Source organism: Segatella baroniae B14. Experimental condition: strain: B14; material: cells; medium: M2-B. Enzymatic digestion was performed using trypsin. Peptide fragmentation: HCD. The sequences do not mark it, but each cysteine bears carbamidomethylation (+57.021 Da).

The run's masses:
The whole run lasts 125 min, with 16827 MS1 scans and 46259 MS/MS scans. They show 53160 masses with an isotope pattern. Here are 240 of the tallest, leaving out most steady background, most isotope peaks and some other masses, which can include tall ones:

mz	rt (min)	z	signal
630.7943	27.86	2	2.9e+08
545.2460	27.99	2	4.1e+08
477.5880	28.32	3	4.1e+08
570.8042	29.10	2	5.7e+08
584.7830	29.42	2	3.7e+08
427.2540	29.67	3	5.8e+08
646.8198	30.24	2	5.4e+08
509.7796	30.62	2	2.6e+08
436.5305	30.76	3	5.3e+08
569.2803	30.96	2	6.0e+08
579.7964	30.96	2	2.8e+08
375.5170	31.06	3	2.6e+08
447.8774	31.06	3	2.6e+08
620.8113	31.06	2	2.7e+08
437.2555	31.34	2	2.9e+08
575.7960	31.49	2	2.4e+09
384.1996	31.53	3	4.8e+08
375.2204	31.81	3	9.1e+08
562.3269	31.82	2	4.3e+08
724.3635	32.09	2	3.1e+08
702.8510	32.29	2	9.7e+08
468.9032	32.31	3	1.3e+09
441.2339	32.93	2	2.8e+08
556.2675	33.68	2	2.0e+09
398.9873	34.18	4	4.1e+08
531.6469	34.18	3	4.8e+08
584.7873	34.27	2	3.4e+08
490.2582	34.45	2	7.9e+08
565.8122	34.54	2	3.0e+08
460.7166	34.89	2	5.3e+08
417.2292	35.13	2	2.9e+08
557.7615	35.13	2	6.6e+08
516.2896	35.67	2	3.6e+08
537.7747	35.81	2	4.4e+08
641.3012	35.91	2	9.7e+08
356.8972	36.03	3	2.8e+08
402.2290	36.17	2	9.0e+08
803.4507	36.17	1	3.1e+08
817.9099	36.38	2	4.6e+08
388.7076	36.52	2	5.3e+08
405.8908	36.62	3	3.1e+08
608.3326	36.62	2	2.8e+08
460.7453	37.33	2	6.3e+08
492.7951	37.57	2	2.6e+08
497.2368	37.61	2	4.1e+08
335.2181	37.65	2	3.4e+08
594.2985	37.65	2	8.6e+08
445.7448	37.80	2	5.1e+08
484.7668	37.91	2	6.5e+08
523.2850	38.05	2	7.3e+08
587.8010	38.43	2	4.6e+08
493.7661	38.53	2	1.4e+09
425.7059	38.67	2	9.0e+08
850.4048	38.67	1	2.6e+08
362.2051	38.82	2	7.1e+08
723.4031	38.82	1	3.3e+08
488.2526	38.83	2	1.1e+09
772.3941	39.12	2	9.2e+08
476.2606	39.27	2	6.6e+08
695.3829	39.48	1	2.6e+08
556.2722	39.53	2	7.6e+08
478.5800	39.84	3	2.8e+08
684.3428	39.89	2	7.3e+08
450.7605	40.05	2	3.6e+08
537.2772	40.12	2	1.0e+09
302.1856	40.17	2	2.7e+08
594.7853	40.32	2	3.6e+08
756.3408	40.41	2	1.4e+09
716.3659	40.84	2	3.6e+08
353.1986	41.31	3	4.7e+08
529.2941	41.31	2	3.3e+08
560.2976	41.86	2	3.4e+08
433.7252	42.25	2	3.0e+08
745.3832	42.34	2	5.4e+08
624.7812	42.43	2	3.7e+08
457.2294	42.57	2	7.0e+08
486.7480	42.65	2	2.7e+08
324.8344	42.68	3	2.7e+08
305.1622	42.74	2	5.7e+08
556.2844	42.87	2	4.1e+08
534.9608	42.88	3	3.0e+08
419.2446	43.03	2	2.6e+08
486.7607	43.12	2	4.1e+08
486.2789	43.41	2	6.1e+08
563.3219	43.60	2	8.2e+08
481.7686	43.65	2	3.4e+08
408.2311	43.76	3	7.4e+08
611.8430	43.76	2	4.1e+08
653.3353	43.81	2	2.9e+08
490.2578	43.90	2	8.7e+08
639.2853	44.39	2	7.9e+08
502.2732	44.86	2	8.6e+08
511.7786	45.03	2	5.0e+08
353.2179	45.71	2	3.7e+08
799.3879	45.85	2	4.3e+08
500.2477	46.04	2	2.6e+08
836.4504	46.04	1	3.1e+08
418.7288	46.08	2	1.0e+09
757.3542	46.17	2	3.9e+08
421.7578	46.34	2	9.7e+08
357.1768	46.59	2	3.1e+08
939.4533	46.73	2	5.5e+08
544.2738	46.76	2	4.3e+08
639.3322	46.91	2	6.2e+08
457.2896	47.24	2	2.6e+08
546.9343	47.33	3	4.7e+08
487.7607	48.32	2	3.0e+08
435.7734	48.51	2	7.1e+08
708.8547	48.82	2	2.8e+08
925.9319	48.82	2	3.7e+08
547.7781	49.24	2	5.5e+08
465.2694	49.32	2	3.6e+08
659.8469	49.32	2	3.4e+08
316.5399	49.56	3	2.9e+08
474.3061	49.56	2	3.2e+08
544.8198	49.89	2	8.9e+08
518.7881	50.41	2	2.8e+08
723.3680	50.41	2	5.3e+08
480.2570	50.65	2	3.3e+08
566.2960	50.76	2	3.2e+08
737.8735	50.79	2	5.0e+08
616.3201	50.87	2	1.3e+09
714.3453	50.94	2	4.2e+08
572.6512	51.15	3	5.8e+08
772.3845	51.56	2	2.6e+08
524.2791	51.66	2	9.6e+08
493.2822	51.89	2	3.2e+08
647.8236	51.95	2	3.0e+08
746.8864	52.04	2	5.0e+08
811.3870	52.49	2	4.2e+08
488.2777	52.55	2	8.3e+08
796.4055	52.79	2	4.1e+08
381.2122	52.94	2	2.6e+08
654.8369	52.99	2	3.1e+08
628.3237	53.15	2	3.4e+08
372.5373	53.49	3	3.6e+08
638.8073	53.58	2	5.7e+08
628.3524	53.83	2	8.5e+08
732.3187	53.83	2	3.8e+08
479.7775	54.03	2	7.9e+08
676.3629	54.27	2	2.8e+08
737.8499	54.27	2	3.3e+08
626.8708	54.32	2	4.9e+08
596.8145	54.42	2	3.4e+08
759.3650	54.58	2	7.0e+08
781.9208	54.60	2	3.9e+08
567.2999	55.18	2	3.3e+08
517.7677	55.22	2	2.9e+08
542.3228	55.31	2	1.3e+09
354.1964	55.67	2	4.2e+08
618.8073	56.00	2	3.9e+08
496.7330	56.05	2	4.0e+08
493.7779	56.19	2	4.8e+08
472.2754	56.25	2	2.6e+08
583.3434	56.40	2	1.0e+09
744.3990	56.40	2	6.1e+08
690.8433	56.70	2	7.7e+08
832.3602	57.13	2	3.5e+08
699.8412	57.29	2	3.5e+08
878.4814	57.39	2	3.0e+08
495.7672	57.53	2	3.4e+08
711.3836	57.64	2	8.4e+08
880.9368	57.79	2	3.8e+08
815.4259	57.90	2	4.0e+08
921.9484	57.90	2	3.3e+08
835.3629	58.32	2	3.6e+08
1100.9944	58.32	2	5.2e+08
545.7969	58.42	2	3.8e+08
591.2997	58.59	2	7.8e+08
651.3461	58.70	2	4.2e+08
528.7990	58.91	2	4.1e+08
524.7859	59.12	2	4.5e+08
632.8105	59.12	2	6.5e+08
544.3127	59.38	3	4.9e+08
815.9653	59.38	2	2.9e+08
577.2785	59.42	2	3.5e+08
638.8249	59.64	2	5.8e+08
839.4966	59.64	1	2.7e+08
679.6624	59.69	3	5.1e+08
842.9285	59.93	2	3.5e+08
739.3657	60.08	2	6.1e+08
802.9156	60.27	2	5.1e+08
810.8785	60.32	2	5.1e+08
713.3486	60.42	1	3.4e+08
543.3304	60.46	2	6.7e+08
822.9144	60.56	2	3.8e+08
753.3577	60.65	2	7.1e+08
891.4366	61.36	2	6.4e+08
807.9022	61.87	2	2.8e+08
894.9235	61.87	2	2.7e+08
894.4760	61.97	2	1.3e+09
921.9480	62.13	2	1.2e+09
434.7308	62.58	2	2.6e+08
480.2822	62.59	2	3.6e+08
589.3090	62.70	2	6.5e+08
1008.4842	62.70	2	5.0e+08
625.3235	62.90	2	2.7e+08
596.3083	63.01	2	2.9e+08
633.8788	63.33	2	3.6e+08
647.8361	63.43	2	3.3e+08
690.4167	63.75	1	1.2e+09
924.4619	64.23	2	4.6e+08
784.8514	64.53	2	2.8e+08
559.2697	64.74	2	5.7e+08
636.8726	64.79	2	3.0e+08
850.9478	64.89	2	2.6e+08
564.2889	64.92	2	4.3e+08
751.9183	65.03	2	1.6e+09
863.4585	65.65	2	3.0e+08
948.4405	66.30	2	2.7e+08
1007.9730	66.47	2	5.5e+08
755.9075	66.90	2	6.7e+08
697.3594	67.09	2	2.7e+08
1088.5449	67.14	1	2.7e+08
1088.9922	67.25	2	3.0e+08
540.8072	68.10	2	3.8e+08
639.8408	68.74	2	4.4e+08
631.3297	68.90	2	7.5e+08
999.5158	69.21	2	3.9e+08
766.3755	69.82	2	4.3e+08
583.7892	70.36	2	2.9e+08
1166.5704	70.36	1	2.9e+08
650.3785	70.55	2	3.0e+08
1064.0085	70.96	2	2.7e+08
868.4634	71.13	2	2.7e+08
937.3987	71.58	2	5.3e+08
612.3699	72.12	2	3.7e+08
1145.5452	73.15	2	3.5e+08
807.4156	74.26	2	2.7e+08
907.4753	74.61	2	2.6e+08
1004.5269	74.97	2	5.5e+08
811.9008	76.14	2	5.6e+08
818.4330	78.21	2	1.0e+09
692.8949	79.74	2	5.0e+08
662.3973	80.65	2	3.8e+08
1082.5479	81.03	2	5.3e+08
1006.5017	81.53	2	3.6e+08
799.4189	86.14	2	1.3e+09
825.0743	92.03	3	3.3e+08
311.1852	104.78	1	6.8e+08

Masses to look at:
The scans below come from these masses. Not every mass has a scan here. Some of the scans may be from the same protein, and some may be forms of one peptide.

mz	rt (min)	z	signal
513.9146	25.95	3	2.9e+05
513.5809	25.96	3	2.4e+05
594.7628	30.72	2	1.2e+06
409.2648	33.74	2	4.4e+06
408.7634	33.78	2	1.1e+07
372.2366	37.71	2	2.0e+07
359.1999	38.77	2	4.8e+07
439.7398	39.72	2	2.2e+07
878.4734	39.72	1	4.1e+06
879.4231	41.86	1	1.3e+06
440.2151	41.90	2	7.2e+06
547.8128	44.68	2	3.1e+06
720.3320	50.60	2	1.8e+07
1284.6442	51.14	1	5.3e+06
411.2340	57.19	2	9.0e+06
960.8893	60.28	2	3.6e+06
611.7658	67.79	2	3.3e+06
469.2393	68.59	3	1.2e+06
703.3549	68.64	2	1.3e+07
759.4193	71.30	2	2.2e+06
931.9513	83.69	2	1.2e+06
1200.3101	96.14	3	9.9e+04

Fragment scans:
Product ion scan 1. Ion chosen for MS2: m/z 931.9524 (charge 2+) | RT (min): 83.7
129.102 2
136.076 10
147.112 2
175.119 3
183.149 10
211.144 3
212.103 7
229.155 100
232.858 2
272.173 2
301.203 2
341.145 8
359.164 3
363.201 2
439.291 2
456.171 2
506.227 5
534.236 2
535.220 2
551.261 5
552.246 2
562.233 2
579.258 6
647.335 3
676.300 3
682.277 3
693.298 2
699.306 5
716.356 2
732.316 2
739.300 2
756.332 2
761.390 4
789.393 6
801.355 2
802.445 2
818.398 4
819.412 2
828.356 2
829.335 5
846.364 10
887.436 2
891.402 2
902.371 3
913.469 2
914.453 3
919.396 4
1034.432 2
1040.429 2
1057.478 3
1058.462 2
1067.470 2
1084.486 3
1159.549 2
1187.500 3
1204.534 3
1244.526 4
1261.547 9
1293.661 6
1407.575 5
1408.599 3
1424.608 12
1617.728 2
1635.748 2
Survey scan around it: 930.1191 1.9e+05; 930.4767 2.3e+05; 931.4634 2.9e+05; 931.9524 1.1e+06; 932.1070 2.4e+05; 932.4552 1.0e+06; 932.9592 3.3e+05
Candidates, best first: none found

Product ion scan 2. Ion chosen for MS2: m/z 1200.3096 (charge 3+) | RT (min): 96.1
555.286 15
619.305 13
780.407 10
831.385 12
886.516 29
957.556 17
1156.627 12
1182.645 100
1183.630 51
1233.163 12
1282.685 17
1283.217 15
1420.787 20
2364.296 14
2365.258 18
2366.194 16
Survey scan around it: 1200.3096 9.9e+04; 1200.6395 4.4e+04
Candidates, best first:
* VVFTGDVESVTVPGTLGEFEILVNHAPIISSLEK with an M+2 precursor (0.60)
From: ATP synthase, Delta/Epsilon chain, beta-sandwich domain protein (PBR_0711, D8DW43, Segatella baroniae), if the peptide is right
Fragment ions: y8 886.516, y9 957.556, y13 1420.787, y22 2364.296, y22^2 1182.645, y24^2 1282.685, b6 619.305

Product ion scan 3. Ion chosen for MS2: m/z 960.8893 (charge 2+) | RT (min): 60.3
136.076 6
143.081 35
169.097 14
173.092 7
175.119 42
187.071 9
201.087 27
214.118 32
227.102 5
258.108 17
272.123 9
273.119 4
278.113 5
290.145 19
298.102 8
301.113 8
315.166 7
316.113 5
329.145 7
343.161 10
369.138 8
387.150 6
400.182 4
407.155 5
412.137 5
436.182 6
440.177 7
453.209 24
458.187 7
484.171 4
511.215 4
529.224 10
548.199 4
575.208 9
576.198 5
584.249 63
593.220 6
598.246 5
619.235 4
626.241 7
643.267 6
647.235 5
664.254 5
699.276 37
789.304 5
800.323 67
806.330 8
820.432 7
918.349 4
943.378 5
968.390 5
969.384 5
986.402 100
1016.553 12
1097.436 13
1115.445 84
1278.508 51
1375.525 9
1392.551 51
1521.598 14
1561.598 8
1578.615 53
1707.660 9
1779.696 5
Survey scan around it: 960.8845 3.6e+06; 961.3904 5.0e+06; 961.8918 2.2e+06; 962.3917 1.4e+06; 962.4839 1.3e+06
Candidates, best first:
* AAAEGENYEWTDMYDR (0.99)
From: Rubrerythrin (PBR_1196, D8DZ85, Segatella baroniae)
Fragment ions: y1 175.119, y2 290.145, y3 453.209, y4 584.249, y5 699.276, y6 800.323, y7 986.402, y8 1115.445, y9 1278.508, y10 1392.551, y11 1521.598, y12 1578.615, y13 1707.660, b2 143.081, b3 214.118, b4 343.161, b5 400.182, b6 529.224, b7 643.267, b8 806.330, y2-NH3 273.119, y3-NH3 436.182, y7-H2O 968.390, y7-NH3 969.384, y8-H2O 1097.436, y10-NH3 1375.525, y12-NH3 1561.598, b6-H2O 511.215, b7-NH3 626.241, b8-NH3 789.304, b9-NH3 918.349, a4 315.166, int AE-CO 173.092, int EG 187.071, int AE 201.087, int AEG 258.108, int AAE 272.123, int NY 278.113, int EGE-H2O 298.102, int GEN 301.113, int EGE 316.113, int AAEG 329.145, int AEGE 387.150, int ENY 407.155, imm Y 136.076

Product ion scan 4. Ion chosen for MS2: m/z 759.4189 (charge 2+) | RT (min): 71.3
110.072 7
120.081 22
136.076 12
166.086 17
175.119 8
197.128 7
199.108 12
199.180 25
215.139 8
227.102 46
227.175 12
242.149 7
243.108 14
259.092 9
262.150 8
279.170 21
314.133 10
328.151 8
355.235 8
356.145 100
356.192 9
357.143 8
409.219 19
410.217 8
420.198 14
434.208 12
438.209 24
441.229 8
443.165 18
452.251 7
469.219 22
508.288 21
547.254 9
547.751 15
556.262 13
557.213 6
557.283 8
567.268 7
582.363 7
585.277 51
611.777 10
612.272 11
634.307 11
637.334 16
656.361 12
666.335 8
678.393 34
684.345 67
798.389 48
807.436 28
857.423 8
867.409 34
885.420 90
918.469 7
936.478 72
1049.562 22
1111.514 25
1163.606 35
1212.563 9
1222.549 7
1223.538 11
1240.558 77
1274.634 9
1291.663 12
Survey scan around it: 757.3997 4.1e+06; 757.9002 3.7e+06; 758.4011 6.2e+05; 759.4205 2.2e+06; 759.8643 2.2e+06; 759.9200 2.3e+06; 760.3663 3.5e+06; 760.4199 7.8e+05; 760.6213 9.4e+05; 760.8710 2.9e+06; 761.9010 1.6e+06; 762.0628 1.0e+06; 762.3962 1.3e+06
Candidates, best first:
* LLQNIEEGIVFSR (0.99)
From: Rubrerythrin (PBR_1196, D8DZ85, Segatella baroniae)
Fragment ions: y1 175.119, y2 262.150, y3 409.219, y4 508.288, y6 678.393, y7 807.436, y8 936.478, y9 1049.562, y10 1163.606, y11 1291.663, b2 227.175, b3 355.235, b5 582.363, y8-H2O 918.469, y11-NH3 1274.634, y11-H2O^2 637.334, b4-NH3 452.251, a2 199.180, int LQN 356.192, imm F 120.081
Probably co-isolated: HGGSVFVNSPEEIF [z=2] - y1 166.086, y2 279.170, b5 438.209, b6 585.277, y5 634.307, b7 684.345, b8 798.389, b9 885.420, b11 1111.514, b12 1240.558

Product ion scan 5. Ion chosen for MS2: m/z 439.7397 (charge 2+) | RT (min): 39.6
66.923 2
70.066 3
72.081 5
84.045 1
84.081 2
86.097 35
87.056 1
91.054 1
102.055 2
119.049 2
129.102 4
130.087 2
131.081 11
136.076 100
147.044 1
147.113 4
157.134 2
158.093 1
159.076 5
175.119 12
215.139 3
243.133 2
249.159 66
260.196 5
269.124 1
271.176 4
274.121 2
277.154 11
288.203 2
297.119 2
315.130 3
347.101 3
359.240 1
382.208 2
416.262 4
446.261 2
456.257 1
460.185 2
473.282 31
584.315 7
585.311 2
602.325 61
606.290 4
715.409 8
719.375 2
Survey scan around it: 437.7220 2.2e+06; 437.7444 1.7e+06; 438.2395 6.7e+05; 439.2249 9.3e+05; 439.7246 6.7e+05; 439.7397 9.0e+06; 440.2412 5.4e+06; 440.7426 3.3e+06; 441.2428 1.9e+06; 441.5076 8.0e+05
Candidates, best first:
* YLEGGAIR (0.99)
From: Rubrerythrin (PBR_1196, D8DZ85, Segatella baroniae)
Fragment ions: y1 175.119, y2 288.203, y3 359.240, y4 416.262, y5 473.282, y6 602.325, y7 715.409, b2 277.154, y1-NH3 158.093, y2-NH3 271.176, y5-NH3 456.257, y6-H2O 584.315, a2 249.159, int LE-CO 215.139, int LE 243.133, int EGGA 315.130, imm E-H2O 84.045, imm L/I 86.097, imm E 102.055, imm Y 136.076

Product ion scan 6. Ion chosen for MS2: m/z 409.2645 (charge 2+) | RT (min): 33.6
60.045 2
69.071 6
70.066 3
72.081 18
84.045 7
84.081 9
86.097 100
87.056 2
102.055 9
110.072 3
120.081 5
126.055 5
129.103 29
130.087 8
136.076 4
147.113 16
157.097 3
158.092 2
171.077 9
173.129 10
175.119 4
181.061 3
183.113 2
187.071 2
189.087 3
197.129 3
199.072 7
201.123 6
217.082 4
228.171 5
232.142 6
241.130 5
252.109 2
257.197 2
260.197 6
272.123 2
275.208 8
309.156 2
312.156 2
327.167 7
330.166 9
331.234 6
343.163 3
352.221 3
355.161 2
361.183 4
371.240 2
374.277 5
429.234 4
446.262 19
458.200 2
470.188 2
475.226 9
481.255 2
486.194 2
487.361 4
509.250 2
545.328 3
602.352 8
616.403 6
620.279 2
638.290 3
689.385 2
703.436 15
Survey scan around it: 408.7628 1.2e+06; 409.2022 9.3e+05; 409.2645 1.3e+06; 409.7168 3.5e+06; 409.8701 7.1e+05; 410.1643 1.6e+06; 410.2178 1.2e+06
Candidates, best first:
* TVEVKLK with an M+1 precursor (0.95)
From: Putative exonuclease sbcCD, C subunit (PBR_1708, D8DV92, Segatella baroniae)
Fragment ions: y1 147.113, y2 260.197, y4 487.361, y5 616.403, b2 201.123, b3 330.166, b4 429.234, y1-H2O 129.103, y1-NH3 130.087, b2-H2O 183.113, b3-H2O 312.156, a2 173.129, int VK 228.171, imm V 72.081, imm E-H2O 84.045, imm K-NH3 84.081, imm L/I 86.097, imm E 102.055

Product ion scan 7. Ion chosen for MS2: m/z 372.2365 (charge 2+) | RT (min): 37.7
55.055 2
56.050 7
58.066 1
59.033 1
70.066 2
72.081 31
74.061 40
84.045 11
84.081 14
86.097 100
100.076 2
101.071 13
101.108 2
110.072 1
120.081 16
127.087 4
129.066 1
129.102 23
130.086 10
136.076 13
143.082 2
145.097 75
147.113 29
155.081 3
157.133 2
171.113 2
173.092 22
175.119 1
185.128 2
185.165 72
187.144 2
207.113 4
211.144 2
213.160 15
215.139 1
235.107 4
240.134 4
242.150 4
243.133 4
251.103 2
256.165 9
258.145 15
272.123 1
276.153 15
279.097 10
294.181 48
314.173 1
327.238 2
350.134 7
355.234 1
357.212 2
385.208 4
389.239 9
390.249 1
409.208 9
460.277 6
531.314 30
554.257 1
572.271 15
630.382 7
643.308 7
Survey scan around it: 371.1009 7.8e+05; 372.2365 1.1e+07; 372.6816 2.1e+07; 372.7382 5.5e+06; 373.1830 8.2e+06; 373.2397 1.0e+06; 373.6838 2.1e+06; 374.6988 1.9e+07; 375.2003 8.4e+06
Candidates, best first:
* LVAAIEK (0.99)
From: Rubrerythrin (PBR_1196, D8DZ85, Segatella baroniae)
Fragment ions: y1 147.113, y2 276.153, y3 389.239, y4 460.277, y5 531.314, y6 630.382, b2 213.160, b4 355.234, y1-H2O 129.102, y1-NH3 130.086, y2-H2O 258.145, a2 185.165, a4 327.238, int AA 143.082, int AI-CO 157.133, int VA 171.113, int AI 185.128, int IE-CO 215.139, int VAA 242.150, int IE 243.133, int AAI 256.165, int AIE 314.173, int AAIE 385.208, imm V 72.081, imm E-H2O 84.045, imm K-NH3 84.081, imm L/I 86.097, imm K 101.108

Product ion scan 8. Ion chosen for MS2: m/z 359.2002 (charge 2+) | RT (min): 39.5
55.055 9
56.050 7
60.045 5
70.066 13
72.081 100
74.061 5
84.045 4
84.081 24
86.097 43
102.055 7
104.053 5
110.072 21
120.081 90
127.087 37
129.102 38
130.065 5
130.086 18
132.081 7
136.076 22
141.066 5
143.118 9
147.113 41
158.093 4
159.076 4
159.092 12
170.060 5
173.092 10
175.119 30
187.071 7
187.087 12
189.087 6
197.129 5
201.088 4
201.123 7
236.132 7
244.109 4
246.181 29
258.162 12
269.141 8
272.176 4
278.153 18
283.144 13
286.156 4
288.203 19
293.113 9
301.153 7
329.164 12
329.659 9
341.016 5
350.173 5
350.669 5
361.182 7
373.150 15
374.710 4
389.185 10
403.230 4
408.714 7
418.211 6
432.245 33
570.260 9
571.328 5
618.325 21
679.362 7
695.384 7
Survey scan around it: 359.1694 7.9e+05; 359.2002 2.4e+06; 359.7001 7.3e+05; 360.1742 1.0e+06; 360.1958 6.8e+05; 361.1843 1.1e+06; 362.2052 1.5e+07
Candidates, best first:
* VLSGGER (0.55)
From: Putative exonuclease sbcCD, C subunit (PBR_1708, D8DV92, Segatella baroniae), if the peptide is right
Fragment ions: y1 175.119, y3 361.182, y4 418.211, y6 618.325, y1-NH3 158.093, y2-H2O 286.156, y6-NH3^2 301.153, imm S 60.045, imm V 72.081, imm E-H2O 84.045, imm L/I 86.097, imm E 102.055

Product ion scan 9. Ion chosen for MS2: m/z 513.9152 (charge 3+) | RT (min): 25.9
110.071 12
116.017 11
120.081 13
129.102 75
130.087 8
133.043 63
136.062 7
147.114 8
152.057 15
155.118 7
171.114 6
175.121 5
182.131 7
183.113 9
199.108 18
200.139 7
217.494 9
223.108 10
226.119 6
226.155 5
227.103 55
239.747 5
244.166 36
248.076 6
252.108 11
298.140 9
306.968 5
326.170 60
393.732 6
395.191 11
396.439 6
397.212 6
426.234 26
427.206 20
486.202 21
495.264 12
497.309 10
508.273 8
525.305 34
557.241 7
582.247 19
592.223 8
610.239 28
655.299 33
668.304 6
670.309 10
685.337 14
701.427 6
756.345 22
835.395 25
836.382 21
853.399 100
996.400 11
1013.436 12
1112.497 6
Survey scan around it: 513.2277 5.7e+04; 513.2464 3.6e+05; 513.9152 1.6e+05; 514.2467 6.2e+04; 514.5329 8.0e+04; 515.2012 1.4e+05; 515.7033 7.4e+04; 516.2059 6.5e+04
Candidates, best first:
* KAPEVCPTCNHPK with an M+2 precursor (0.99)
From: Rubrerythrin (PBR_1196, D8DZ85, Segatella baroniae)
Fragment ions: y1 147.114, y2 244.166, y4 495.264, y5 655.299, y6 756.345, y7 853.399, y7^2 427.206, y8 1013.436, y9 1112.497, b2 200.139, b4 426.234, b5 525.305, b6 685.337, y1-H2O 129.102, y1-NH3 130.087, y2-H2O 226.155, y7-H2O 835.395, y7-NH3 836.382, y8-NH3 996.400, b2-H2O 182.131, b2-NH3 183.113, b5-NH3 508.273, b6-NH3 668.304, a5 497.309, int PT-CO 171.114, int PT 199.108, int PE 227.103, int NH 252.108, int APE 298.140, int PEV 326.170, int APEV 397.212, int PEVC 486.202, int PTCNH 610.239, imm H 110.071, imm C(cam) 133.043

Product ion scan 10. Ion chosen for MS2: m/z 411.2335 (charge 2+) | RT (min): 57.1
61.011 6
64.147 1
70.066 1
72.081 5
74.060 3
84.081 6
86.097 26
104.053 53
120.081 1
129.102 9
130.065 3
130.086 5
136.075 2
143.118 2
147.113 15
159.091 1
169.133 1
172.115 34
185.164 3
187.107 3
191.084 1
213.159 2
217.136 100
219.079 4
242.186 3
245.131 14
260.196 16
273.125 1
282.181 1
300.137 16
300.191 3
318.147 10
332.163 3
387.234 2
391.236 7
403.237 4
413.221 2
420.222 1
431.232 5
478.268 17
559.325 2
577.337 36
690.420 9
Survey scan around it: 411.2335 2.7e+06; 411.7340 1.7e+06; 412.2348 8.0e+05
Candidates, best first:
* MIVSMLK (0.99)
From: ATP synthase, Delta/Epsilon chain, beta-sandwich domain protein (PBR_0711, D8DW43, Segatella baroniae)
Fragment ions: y1 147.113, y2 260.196, y3 391.236, y4 478.268, y5 577.337, y6 690.420, b2 245.131, b4 431.232, y1-H2O 129.102, y1-NH3 130.086, y2-H2O 242.186, y5-H2O 559.325, b4-H2O 413.221, a2 217.136, a4 403.237, int IV-CO 185.164, int VS 187.107, int SM-CO 191.084, int IV 213.159, int SM 219.079, int IVS-H2O 282.181, int VSM-H2O 300.137, int IVS 300.191, int VSM 318.147, int SML 332.163, imm V 72.081, imm K-NH3 84.081, imm L/I 86.097, imm M 104.053

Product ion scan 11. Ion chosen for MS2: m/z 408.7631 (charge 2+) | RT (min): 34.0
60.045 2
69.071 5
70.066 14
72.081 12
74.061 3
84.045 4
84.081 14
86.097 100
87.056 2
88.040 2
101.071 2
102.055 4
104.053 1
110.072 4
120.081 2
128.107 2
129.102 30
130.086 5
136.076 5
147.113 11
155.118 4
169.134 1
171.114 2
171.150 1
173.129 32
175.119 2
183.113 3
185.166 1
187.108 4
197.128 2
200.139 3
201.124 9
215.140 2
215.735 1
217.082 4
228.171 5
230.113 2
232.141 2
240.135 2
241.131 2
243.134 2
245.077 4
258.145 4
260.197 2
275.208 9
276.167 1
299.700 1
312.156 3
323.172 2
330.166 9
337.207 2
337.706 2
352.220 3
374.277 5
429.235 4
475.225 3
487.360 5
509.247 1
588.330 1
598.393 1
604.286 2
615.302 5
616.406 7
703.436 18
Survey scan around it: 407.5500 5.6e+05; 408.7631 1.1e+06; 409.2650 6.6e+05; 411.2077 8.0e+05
Candidates, best first:
* TVEVKLK (0.95)
From: Putative exonuclease sbcCD, C subunit (PBR_1708, D8DV92, Segatella baroniae)
Fragment ions: y1 147.113, y2 260.197, y4 487.360, y5 616.406, b2 201.124, b3 330.166, b4 429.235, y1-H2O 129.102, y1-NH3 130.086, y5-H2O 598.393, y5-H2O^2 299.700, b2-H2O 183.113, b3-H2O 312.156, a1 74.061, a2 173.129, int VK 228.171, imm V 72.081, imm E-H2O 84.045, imm K-NH3 84.081, imm L/I 86.097, imm E 102.055

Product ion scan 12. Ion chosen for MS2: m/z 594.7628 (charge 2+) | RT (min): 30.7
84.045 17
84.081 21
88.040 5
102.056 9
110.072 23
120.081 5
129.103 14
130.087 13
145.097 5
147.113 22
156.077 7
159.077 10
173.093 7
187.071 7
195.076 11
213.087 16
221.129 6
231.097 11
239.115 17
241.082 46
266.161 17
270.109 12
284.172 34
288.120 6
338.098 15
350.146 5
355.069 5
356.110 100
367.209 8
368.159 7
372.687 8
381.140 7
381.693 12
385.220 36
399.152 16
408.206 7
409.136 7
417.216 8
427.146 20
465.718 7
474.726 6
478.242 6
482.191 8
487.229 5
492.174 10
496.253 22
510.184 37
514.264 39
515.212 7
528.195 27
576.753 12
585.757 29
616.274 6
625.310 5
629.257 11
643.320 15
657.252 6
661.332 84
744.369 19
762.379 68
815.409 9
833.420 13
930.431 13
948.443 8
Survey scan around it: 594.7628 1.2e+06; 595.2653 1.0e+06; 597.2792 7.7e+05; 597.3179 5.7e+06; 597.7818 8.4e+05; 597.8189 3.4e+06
Candidates, best first: not identified

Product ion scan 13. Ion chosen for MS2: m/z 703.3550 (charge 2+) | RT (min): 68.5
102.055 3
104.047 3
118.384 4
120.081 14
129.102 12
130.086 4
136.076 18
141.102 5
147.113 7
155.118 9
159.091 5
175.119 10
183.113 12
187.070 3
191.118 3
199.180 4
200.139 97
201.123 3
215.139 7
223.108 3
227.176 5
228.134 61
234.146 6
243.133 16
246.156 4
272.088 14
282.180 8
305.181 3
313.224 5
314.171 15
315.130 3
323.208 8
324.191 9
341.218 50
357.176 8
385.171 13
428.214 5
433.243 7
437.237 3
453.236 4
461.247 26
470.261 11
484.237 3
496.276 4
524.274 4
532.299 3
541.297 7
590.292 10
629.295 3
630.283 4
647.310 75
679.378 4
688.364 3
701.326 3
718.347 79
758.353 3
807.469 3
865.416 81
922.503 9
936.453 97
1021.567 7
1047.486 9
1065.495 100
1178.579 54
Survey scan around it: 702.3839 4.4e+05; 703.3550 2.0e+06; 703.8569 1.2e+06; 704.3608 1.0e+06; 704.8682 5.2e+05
Candidates, best first:
* NLLEAFAGESQAR (0.99)
From: Rubrerythrin (PBR_1196, D8DZ85, Segatella baroniae)
Fragment ions: y1 175.119, y2 246.156, y4 461.247, y5 590.292, y6 647.310, y7 718.347, y8 865.416, y9 936.453, y10 1065.495, y11 1178.579, b2 228.134, b3 341.218, b4 470.261, b5 541.297, b6 688.364, y6-H2O 629.295, y6-NH3 630.283, y7-NH3 701.326, y10-H2O 1047.486, b3-H2O 323.208, b3-NH3 324.191, b4-NH3 453.236, b5-NH3 524.274, a2 200.139, a3 313.224, int GE 187.070, int LL-CO 199.180, int LE-CO 215.139, int LL 227.176, int LE 243.133, int LEA 314.171, imm E 102.055, imm F 120.081

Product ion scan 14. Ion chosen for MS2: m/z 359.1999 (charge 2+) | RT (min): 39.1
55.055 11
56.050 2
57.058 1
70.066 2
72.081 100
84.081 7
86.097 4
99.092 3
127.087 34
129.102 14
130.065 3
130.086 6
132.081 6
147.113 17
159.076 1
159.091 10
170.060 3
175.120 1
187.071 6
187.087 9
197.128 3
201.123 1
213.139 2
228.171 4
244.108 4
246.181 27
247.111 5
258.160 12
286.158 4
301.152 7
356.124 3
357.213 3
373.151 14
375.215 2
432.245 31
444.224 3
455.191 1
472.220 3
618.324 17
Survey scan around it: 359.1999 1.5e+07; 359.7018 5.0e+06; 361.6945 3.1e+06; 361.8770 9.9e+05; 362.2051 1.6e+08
Candidates, best first: no peptide assigned

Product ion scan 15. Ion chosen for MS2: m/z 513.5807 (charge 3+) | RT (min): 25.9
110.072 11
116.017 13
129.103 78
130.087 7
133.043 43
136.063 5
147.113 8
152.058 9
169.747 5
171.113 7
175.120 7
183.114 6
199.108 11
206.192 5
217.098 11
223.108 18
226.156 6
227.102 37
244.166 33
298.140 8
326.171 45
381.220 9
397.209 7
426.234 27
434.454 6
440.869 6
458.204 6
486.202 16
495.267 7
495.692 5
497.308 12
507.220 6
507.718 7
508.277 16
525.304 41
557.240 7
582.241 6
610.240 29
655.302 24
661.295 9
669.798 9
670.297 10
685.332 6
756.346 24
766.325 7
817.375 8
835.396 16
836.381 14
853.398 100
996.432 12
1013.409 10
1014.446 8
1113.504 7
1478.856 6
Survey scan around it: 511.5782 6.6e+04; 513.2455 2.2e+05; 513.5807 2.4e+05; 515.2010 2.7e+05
Candidates, best first:
* KAPEVCPTCNHPK with an M+1 precursor (0.99)
From: Rubrerythrin (PBR_1196, D8DZ85, Segatella baroniae)
Fragment ions: y1 147.113, y2 244.166, y3 381.220, y4 495.267, y5 655.302, y6 756.346, y7 853.398, y8^2 507.220, y11^2 669.798, b4 426.234, b5 525.304, b6 685.332, y1-H2O 129.103, y1-NH3 130.087, y2-H2O 226.156, y7-H2O 835.396, y7-NH3 836.381, y11-NH3^2 661.295, b2-NH3 183.114, b5-NH3 508.277, a5 497.308, int PT-CO 171.113, int PT 199.108, int PE 227.102, int APE 298.140, int PEV 326.171, int APEV 397.209, int VCPT 458.204, int PEVC 486.202, int PTCNH 610.240, imm H 110.072, imm C(cam) 133.043, y8^2 isotope 507.718, y11^2 isotope 670.297

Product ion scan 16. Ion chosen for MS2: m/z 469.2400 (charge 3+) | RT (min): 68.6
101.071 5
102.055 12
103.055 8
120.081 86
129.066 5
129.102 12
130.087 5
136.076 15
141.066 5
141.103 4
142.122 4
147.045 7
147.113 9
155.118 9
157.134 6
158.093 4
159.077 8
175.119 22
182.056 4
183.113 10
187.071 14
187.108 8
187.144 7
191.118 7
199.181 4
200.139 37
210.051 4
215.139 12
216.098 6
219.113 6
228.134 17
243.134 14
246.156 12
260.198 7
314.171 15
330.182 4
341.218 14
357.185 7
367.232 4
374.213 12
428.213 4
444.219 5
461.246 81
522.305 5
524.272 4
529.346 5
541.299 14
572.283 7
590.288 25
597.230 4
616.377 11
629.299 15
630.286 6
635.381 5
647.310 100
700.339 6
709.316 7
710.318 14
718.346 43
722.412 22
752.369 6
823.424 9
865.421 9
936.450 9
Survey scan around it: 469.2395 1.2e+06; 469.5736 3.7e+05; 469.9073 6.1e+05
Same neutral mass as scan 13, in a different charge state and at about the same time. The peaks in common include that scan's y1, y2, y4, y5, y6, y7, y8 and y9.
Candidates, best first:
* NLLEAFAGESQAR (0.99)
From: Rubrerythrin (PBR_1196, D8DZ85, Segatella baroniae)
Fragment ions: y1 175.119, y2 246.156, y3 374.213, y4 461.246, y5 590.288, y6 647.310, y7 718.346, y8 865.421, y9 936.450, b2 228.134, b3 341.218, b5 541.299, y1-NH3 158.093, y3-NH3 357.185, y4-NH3 444.219, y5-H2O 572.283, y6-H2O 629.299, y6-NH3 630.286, y7-H2O 700.339, b5-NH3 524.272, a2 200.139, int AG 129.066, int GE-CO 159.077, int GE 187.071, int AF-CO 191.118, int LE-CO 215.139, int SQ 216.098, int AF 219.113, int LE 243.134, int LEA 314.171, imm Q 101.071, imm E 102.055, imm F 120.081

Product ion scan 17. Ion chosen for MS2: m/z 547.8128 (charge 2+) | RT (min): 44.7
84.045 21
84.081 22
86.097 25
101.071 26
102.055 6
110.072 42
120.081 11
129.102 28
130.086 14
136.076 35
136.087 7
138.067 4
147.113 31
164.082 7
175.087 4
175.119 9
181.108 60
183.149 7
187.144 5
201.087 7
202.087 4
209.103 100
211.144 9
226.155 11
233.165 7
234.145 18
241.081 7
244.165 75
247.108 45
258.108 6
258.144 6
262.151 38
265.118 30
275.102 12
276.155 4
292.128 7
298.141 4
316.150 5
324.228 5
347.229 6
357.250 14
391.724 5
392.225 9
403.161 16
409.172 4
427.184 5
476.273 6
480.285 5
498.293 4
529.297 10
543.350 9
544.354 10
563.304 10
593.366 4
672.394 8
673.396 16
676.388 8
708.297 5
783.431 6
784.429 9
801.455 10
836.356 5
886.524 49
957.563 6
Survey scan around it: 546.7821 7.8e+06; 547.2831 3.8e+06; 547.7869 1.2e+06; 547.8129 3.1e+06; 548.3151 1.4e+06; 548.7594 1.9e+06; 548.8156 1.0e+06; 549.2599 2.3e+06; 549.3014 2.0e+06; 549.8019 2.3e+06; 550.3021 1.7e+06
Candidates, best first:
* HAPIISSLEK (0.99)
From: ATP synthase, Delta/Epsilon chain, beta-sandwich domain protein (PBR_0711, D8DW43, Segatella baroniae)
Fragment ions: y1 147.113, y2 276.155, y4 476.273, y5 563.304, y6 676.388, y8 886.524, y9 957.563, b2 209.103, y1-H2O 129.102, y1-NH3 130.086, y2-H2O 258.144, b8-H2O 801.455, a2 181.108, int PII 324.228, int PIISS 498.293, imm E-H2O 84.045, imm K-NH3 84.081, imm L/I 86.097, imm E 102.055, imm H 110.072

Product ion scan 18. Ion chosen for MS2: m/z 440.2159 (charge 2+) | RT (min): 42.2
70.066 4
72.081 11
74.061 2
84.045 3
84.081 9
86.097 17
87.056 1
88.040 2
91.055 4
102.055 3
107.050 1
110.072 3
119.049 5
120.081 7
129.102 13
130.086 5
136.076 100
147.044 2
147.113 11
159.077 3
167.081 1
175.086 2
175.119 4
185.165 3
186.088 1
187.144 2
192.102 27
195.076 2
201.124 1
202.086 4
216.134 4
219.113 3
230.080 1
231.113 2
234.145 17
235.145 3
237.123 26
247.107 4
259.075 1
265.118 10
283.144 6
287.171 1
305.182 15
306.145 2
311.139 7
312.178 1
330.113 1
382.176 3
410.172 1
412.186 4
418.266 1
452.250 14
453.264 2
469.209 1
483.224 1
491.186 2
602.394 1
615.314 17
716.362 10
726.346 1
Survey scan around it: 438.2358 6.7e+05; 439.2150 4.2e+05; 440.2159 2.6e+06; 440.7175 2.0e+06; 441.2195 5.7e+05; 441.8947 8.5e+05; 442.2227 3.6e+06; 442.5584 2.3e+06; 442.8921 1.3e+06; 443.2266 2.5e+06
Candidates, best first:
* YTYFASK (0.99)
From: Rubrerythrin (PBR_1196, D8DZ85, Segatella baroniae)
Fragment ions: y1 147.113, y2 234.145, y3 305.182, y4 452.250, y5 615.314, y6 716.362, b2 265.118, y1-H2O 129.102, y1-NH3 130.086, y2-H2O 216.134, y3-H2O 287.171, b2-H2O 247.107, b3-H2O 410.172, a2 237.123, int AS 159.077, int FA 219.113, int YF-CO 283.144, int FAS 306.145, int YF 311.139, int YFA 382.176, int TYF 412.186, int YFAS 469.209, int TYFA 483.224, imm T 74.061, imm K-NH3 84.081, imm F 120.081, imm Y 136.076

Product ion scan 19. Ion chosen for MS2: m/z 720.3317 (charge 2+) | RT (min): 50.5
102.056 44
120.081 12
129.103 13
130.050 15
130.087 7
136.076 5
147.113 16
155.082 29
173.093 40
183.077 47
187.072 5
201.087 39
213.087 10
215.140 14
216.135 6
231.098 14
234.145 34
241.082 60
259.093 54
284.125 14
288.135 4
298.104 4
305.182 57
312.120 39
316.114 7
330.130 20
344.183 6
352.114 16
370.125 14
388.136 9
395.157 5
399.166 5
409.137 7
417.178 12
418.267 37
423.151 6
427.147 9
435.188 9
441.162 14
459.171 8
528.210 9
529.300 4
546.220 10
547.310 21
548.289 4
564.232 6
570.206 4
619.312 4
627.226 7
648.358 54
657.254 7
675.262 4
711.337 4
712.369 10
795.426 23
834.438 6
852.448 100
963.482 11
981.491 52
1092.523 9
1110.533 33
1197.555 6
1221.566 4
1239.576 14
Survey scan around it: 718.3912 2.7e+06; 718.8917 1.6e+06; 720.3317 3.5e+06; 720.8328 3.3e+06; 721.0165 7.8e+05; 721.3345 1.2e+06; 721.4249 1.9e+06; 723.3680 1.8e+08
Candidates, best first:
* EAEEEGFTEIASK (0.99)
From: Rubrerythrin (PBR_1196, D8DZ85, Segatella baroniae)
Fragment ions: y1 147.113, y2 234.145, y3 305.182, y4 418.267, y5 547.310, y6 648.358, y7 795.426, y8 852.448, y9 981.491, y10 1110.533, y11 1239.576, b2 201.087, b3 330.130, b4 459.171, y1-H2O 129.103, y1-NH3 130.087, y2-H2O 216.135, y5-H2O 529.300, y8-H2O 834.438, y9-H2O 963.482, y10-H2O 1092.523, y11-H2O 1221.566, b2-H2O 183.077, b3-H2O 312.120, b4-H2O 441.162, b5-H2O 570.206, b6-H2O 627.226, a1 102.056, a2 173.093, int EG 187.072, int TE-H2O 213.087, int TE 231.098, int EE-H2O 241.082, int EE 259.093, int EEG-H2O 298.104, int EEG 316.114, int TEI 344.183, int EEE-H2O 370.125, int EEE 388.136, int EGFT 435.188, imm F 120.081

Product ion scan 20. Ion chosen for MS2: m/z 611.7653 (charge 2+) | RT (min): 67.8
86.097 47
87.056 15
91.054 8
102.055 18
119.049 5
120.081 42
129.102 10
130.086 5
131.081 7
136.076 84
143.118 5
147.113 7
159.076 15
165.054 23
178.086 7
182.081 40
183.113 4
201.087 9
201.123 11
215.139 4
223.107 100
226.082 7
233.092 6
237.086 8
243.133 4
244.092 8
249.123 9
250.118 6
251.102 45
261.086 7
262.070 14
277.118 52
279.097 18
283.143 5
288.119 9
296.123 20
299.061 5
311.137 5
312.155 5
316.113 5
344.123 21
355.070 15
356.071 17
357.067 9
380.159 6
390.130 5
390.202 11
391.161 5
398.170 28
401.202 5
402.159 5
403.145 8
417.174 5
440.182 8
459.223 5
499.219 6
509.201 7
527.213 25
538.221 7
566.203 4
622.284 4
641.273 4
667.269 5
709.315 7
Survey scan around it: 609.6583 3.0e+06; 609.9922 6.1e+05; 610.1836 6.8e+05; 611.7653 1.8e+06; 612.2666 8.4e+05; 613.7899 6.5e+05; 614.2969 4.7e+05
Candidates, best first:
* SYFEISAENY (0.85)
From: Rubrerythrin (PBR_1196, D8DZ85, Segatella baroniae)
Fragment ions: y1 182.081, y2 296.123, b2 251.102, b3 398.170, b4 527.213, y2-NH3 279.097, y5-NH3 566.203, b2-H2O 233.092, b3-H2O 380.159, b4-H2O 509.201, b5-H2O 622.284, b6-H2O 709.315, a2 223.107, a4 499.219, int SA-CO 131.081, int SA 159.076, int IS-H2O 183.113, int AE 201.087, int IS 201.123, int EI-CO 215.139, int EN-H2O 226.082, int EI 243.133, int EN 244.092, int FE-CO 249.123, int FE 277.118, int YF-CO 283.143, int SAE 288.119, int YF 311.137, int FEI 390.202, int EISA 401.202, int SAEN 402.159, int YFE 440.182, imm L/I 86.097, imm N 87.056, imm E 102.055, imm F 120.081, imm Y 136.076

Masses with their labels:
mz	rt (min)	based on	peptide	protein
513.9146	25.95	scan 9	KAPEVCPTCNHPK with an M+2 precursor	Rubrerythrin (D8DZ85)
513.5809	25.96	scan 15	KAPEVCPTCNHPK with an M+1 precursor	Rubrerythrin (D8DZ85)
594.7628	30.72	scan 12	unknown	-
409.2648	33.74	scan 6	TVEVKLK with an M+1 precursor	Putative exonuclease sbcCD, C subunit (D8DV92)
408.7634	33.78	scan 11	TVEVKLK	Putative exonuclease sbcCD, C subunit (D8DV92)
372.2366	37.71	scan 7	LVAAIEK	Rubrerythrin (D8DZ85)
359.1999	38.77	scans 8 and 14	VLSGGER (uncertain)	Putative exonuclease sbcCD, C subunit (D8DV92), if the peptide is right
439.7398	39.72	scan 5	YLEGGAIR	Rubrerythrin (D8DZ85)
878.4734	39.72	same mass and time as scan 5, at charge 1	YLEGGAIR	Rubrerythrin (D8DZ85)
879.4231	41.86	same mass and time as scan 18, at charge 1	YTYFASK	Rubrerythrin (D8DZ85)
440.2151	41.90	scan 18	YTYFASK	Rubrerythrin (D8DZ85)
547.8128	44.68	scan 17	HAPIISSLEK	ATP synthase, Delta/Epsilon chain, beta-sandwich domain protein (D8DW43)
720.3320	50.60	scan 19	EAEEEGFTEIASK	Rubrerythrin (D8DZ85)
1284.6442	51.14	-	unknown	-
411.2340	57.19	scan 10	MIVSMLK	ATP synthase, Delta/Epsilon chain, beta-sandwich domain protein (D8DW43)
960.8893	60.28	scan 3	AAAEGENYEWTDMYDR	Rubrerythrin (D8DZ85)
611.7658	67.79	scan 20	SYFEISAENY	Rubrerythrin (D8DZ85)
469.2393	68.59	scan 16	NLLEAFAGESQAR	Rubrerythrin (D8DZ85)
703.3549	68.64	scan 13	NLLEAFAGESQAR	Rubrerythrin (D8DZ85)
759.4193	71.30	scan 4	LLQNIEEGIVFSR	Rubrerythrin (D8DZ85)
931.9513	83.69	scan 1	unknown	-
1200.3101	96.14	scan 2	VVFTGDVESVTVPGTLGEFEILVNHAPIISSLEK with an M+2 precursor (uncertain)	ATP synthase, Delta/Epsilon chain, beta-sandwich domain protein (D8DW43), if the peptide is right

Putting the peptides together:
- Scans 3, 4, 5, 7, 9, 13, 15, 16, 18, 19 and 20: 9 peptides of Rubrerythrin (PBR_1196, D8DZ85, Segatella baroniae). These scans cover residues 12-24, 27-33, 63-70, 78-93, 97-109, 112-118, 127-139 and 158-180 of its 180 residues.
- Scans 10 and 17: 2 peptides of ATP synthase, Delta/Epsilon chain, beta-sandwich domain protein (PBR_0711, D8DW43, Segatella baroniae). These scans cover residues 1-7 and 40-49 of its 83 residues. Scan 2 may belong here too.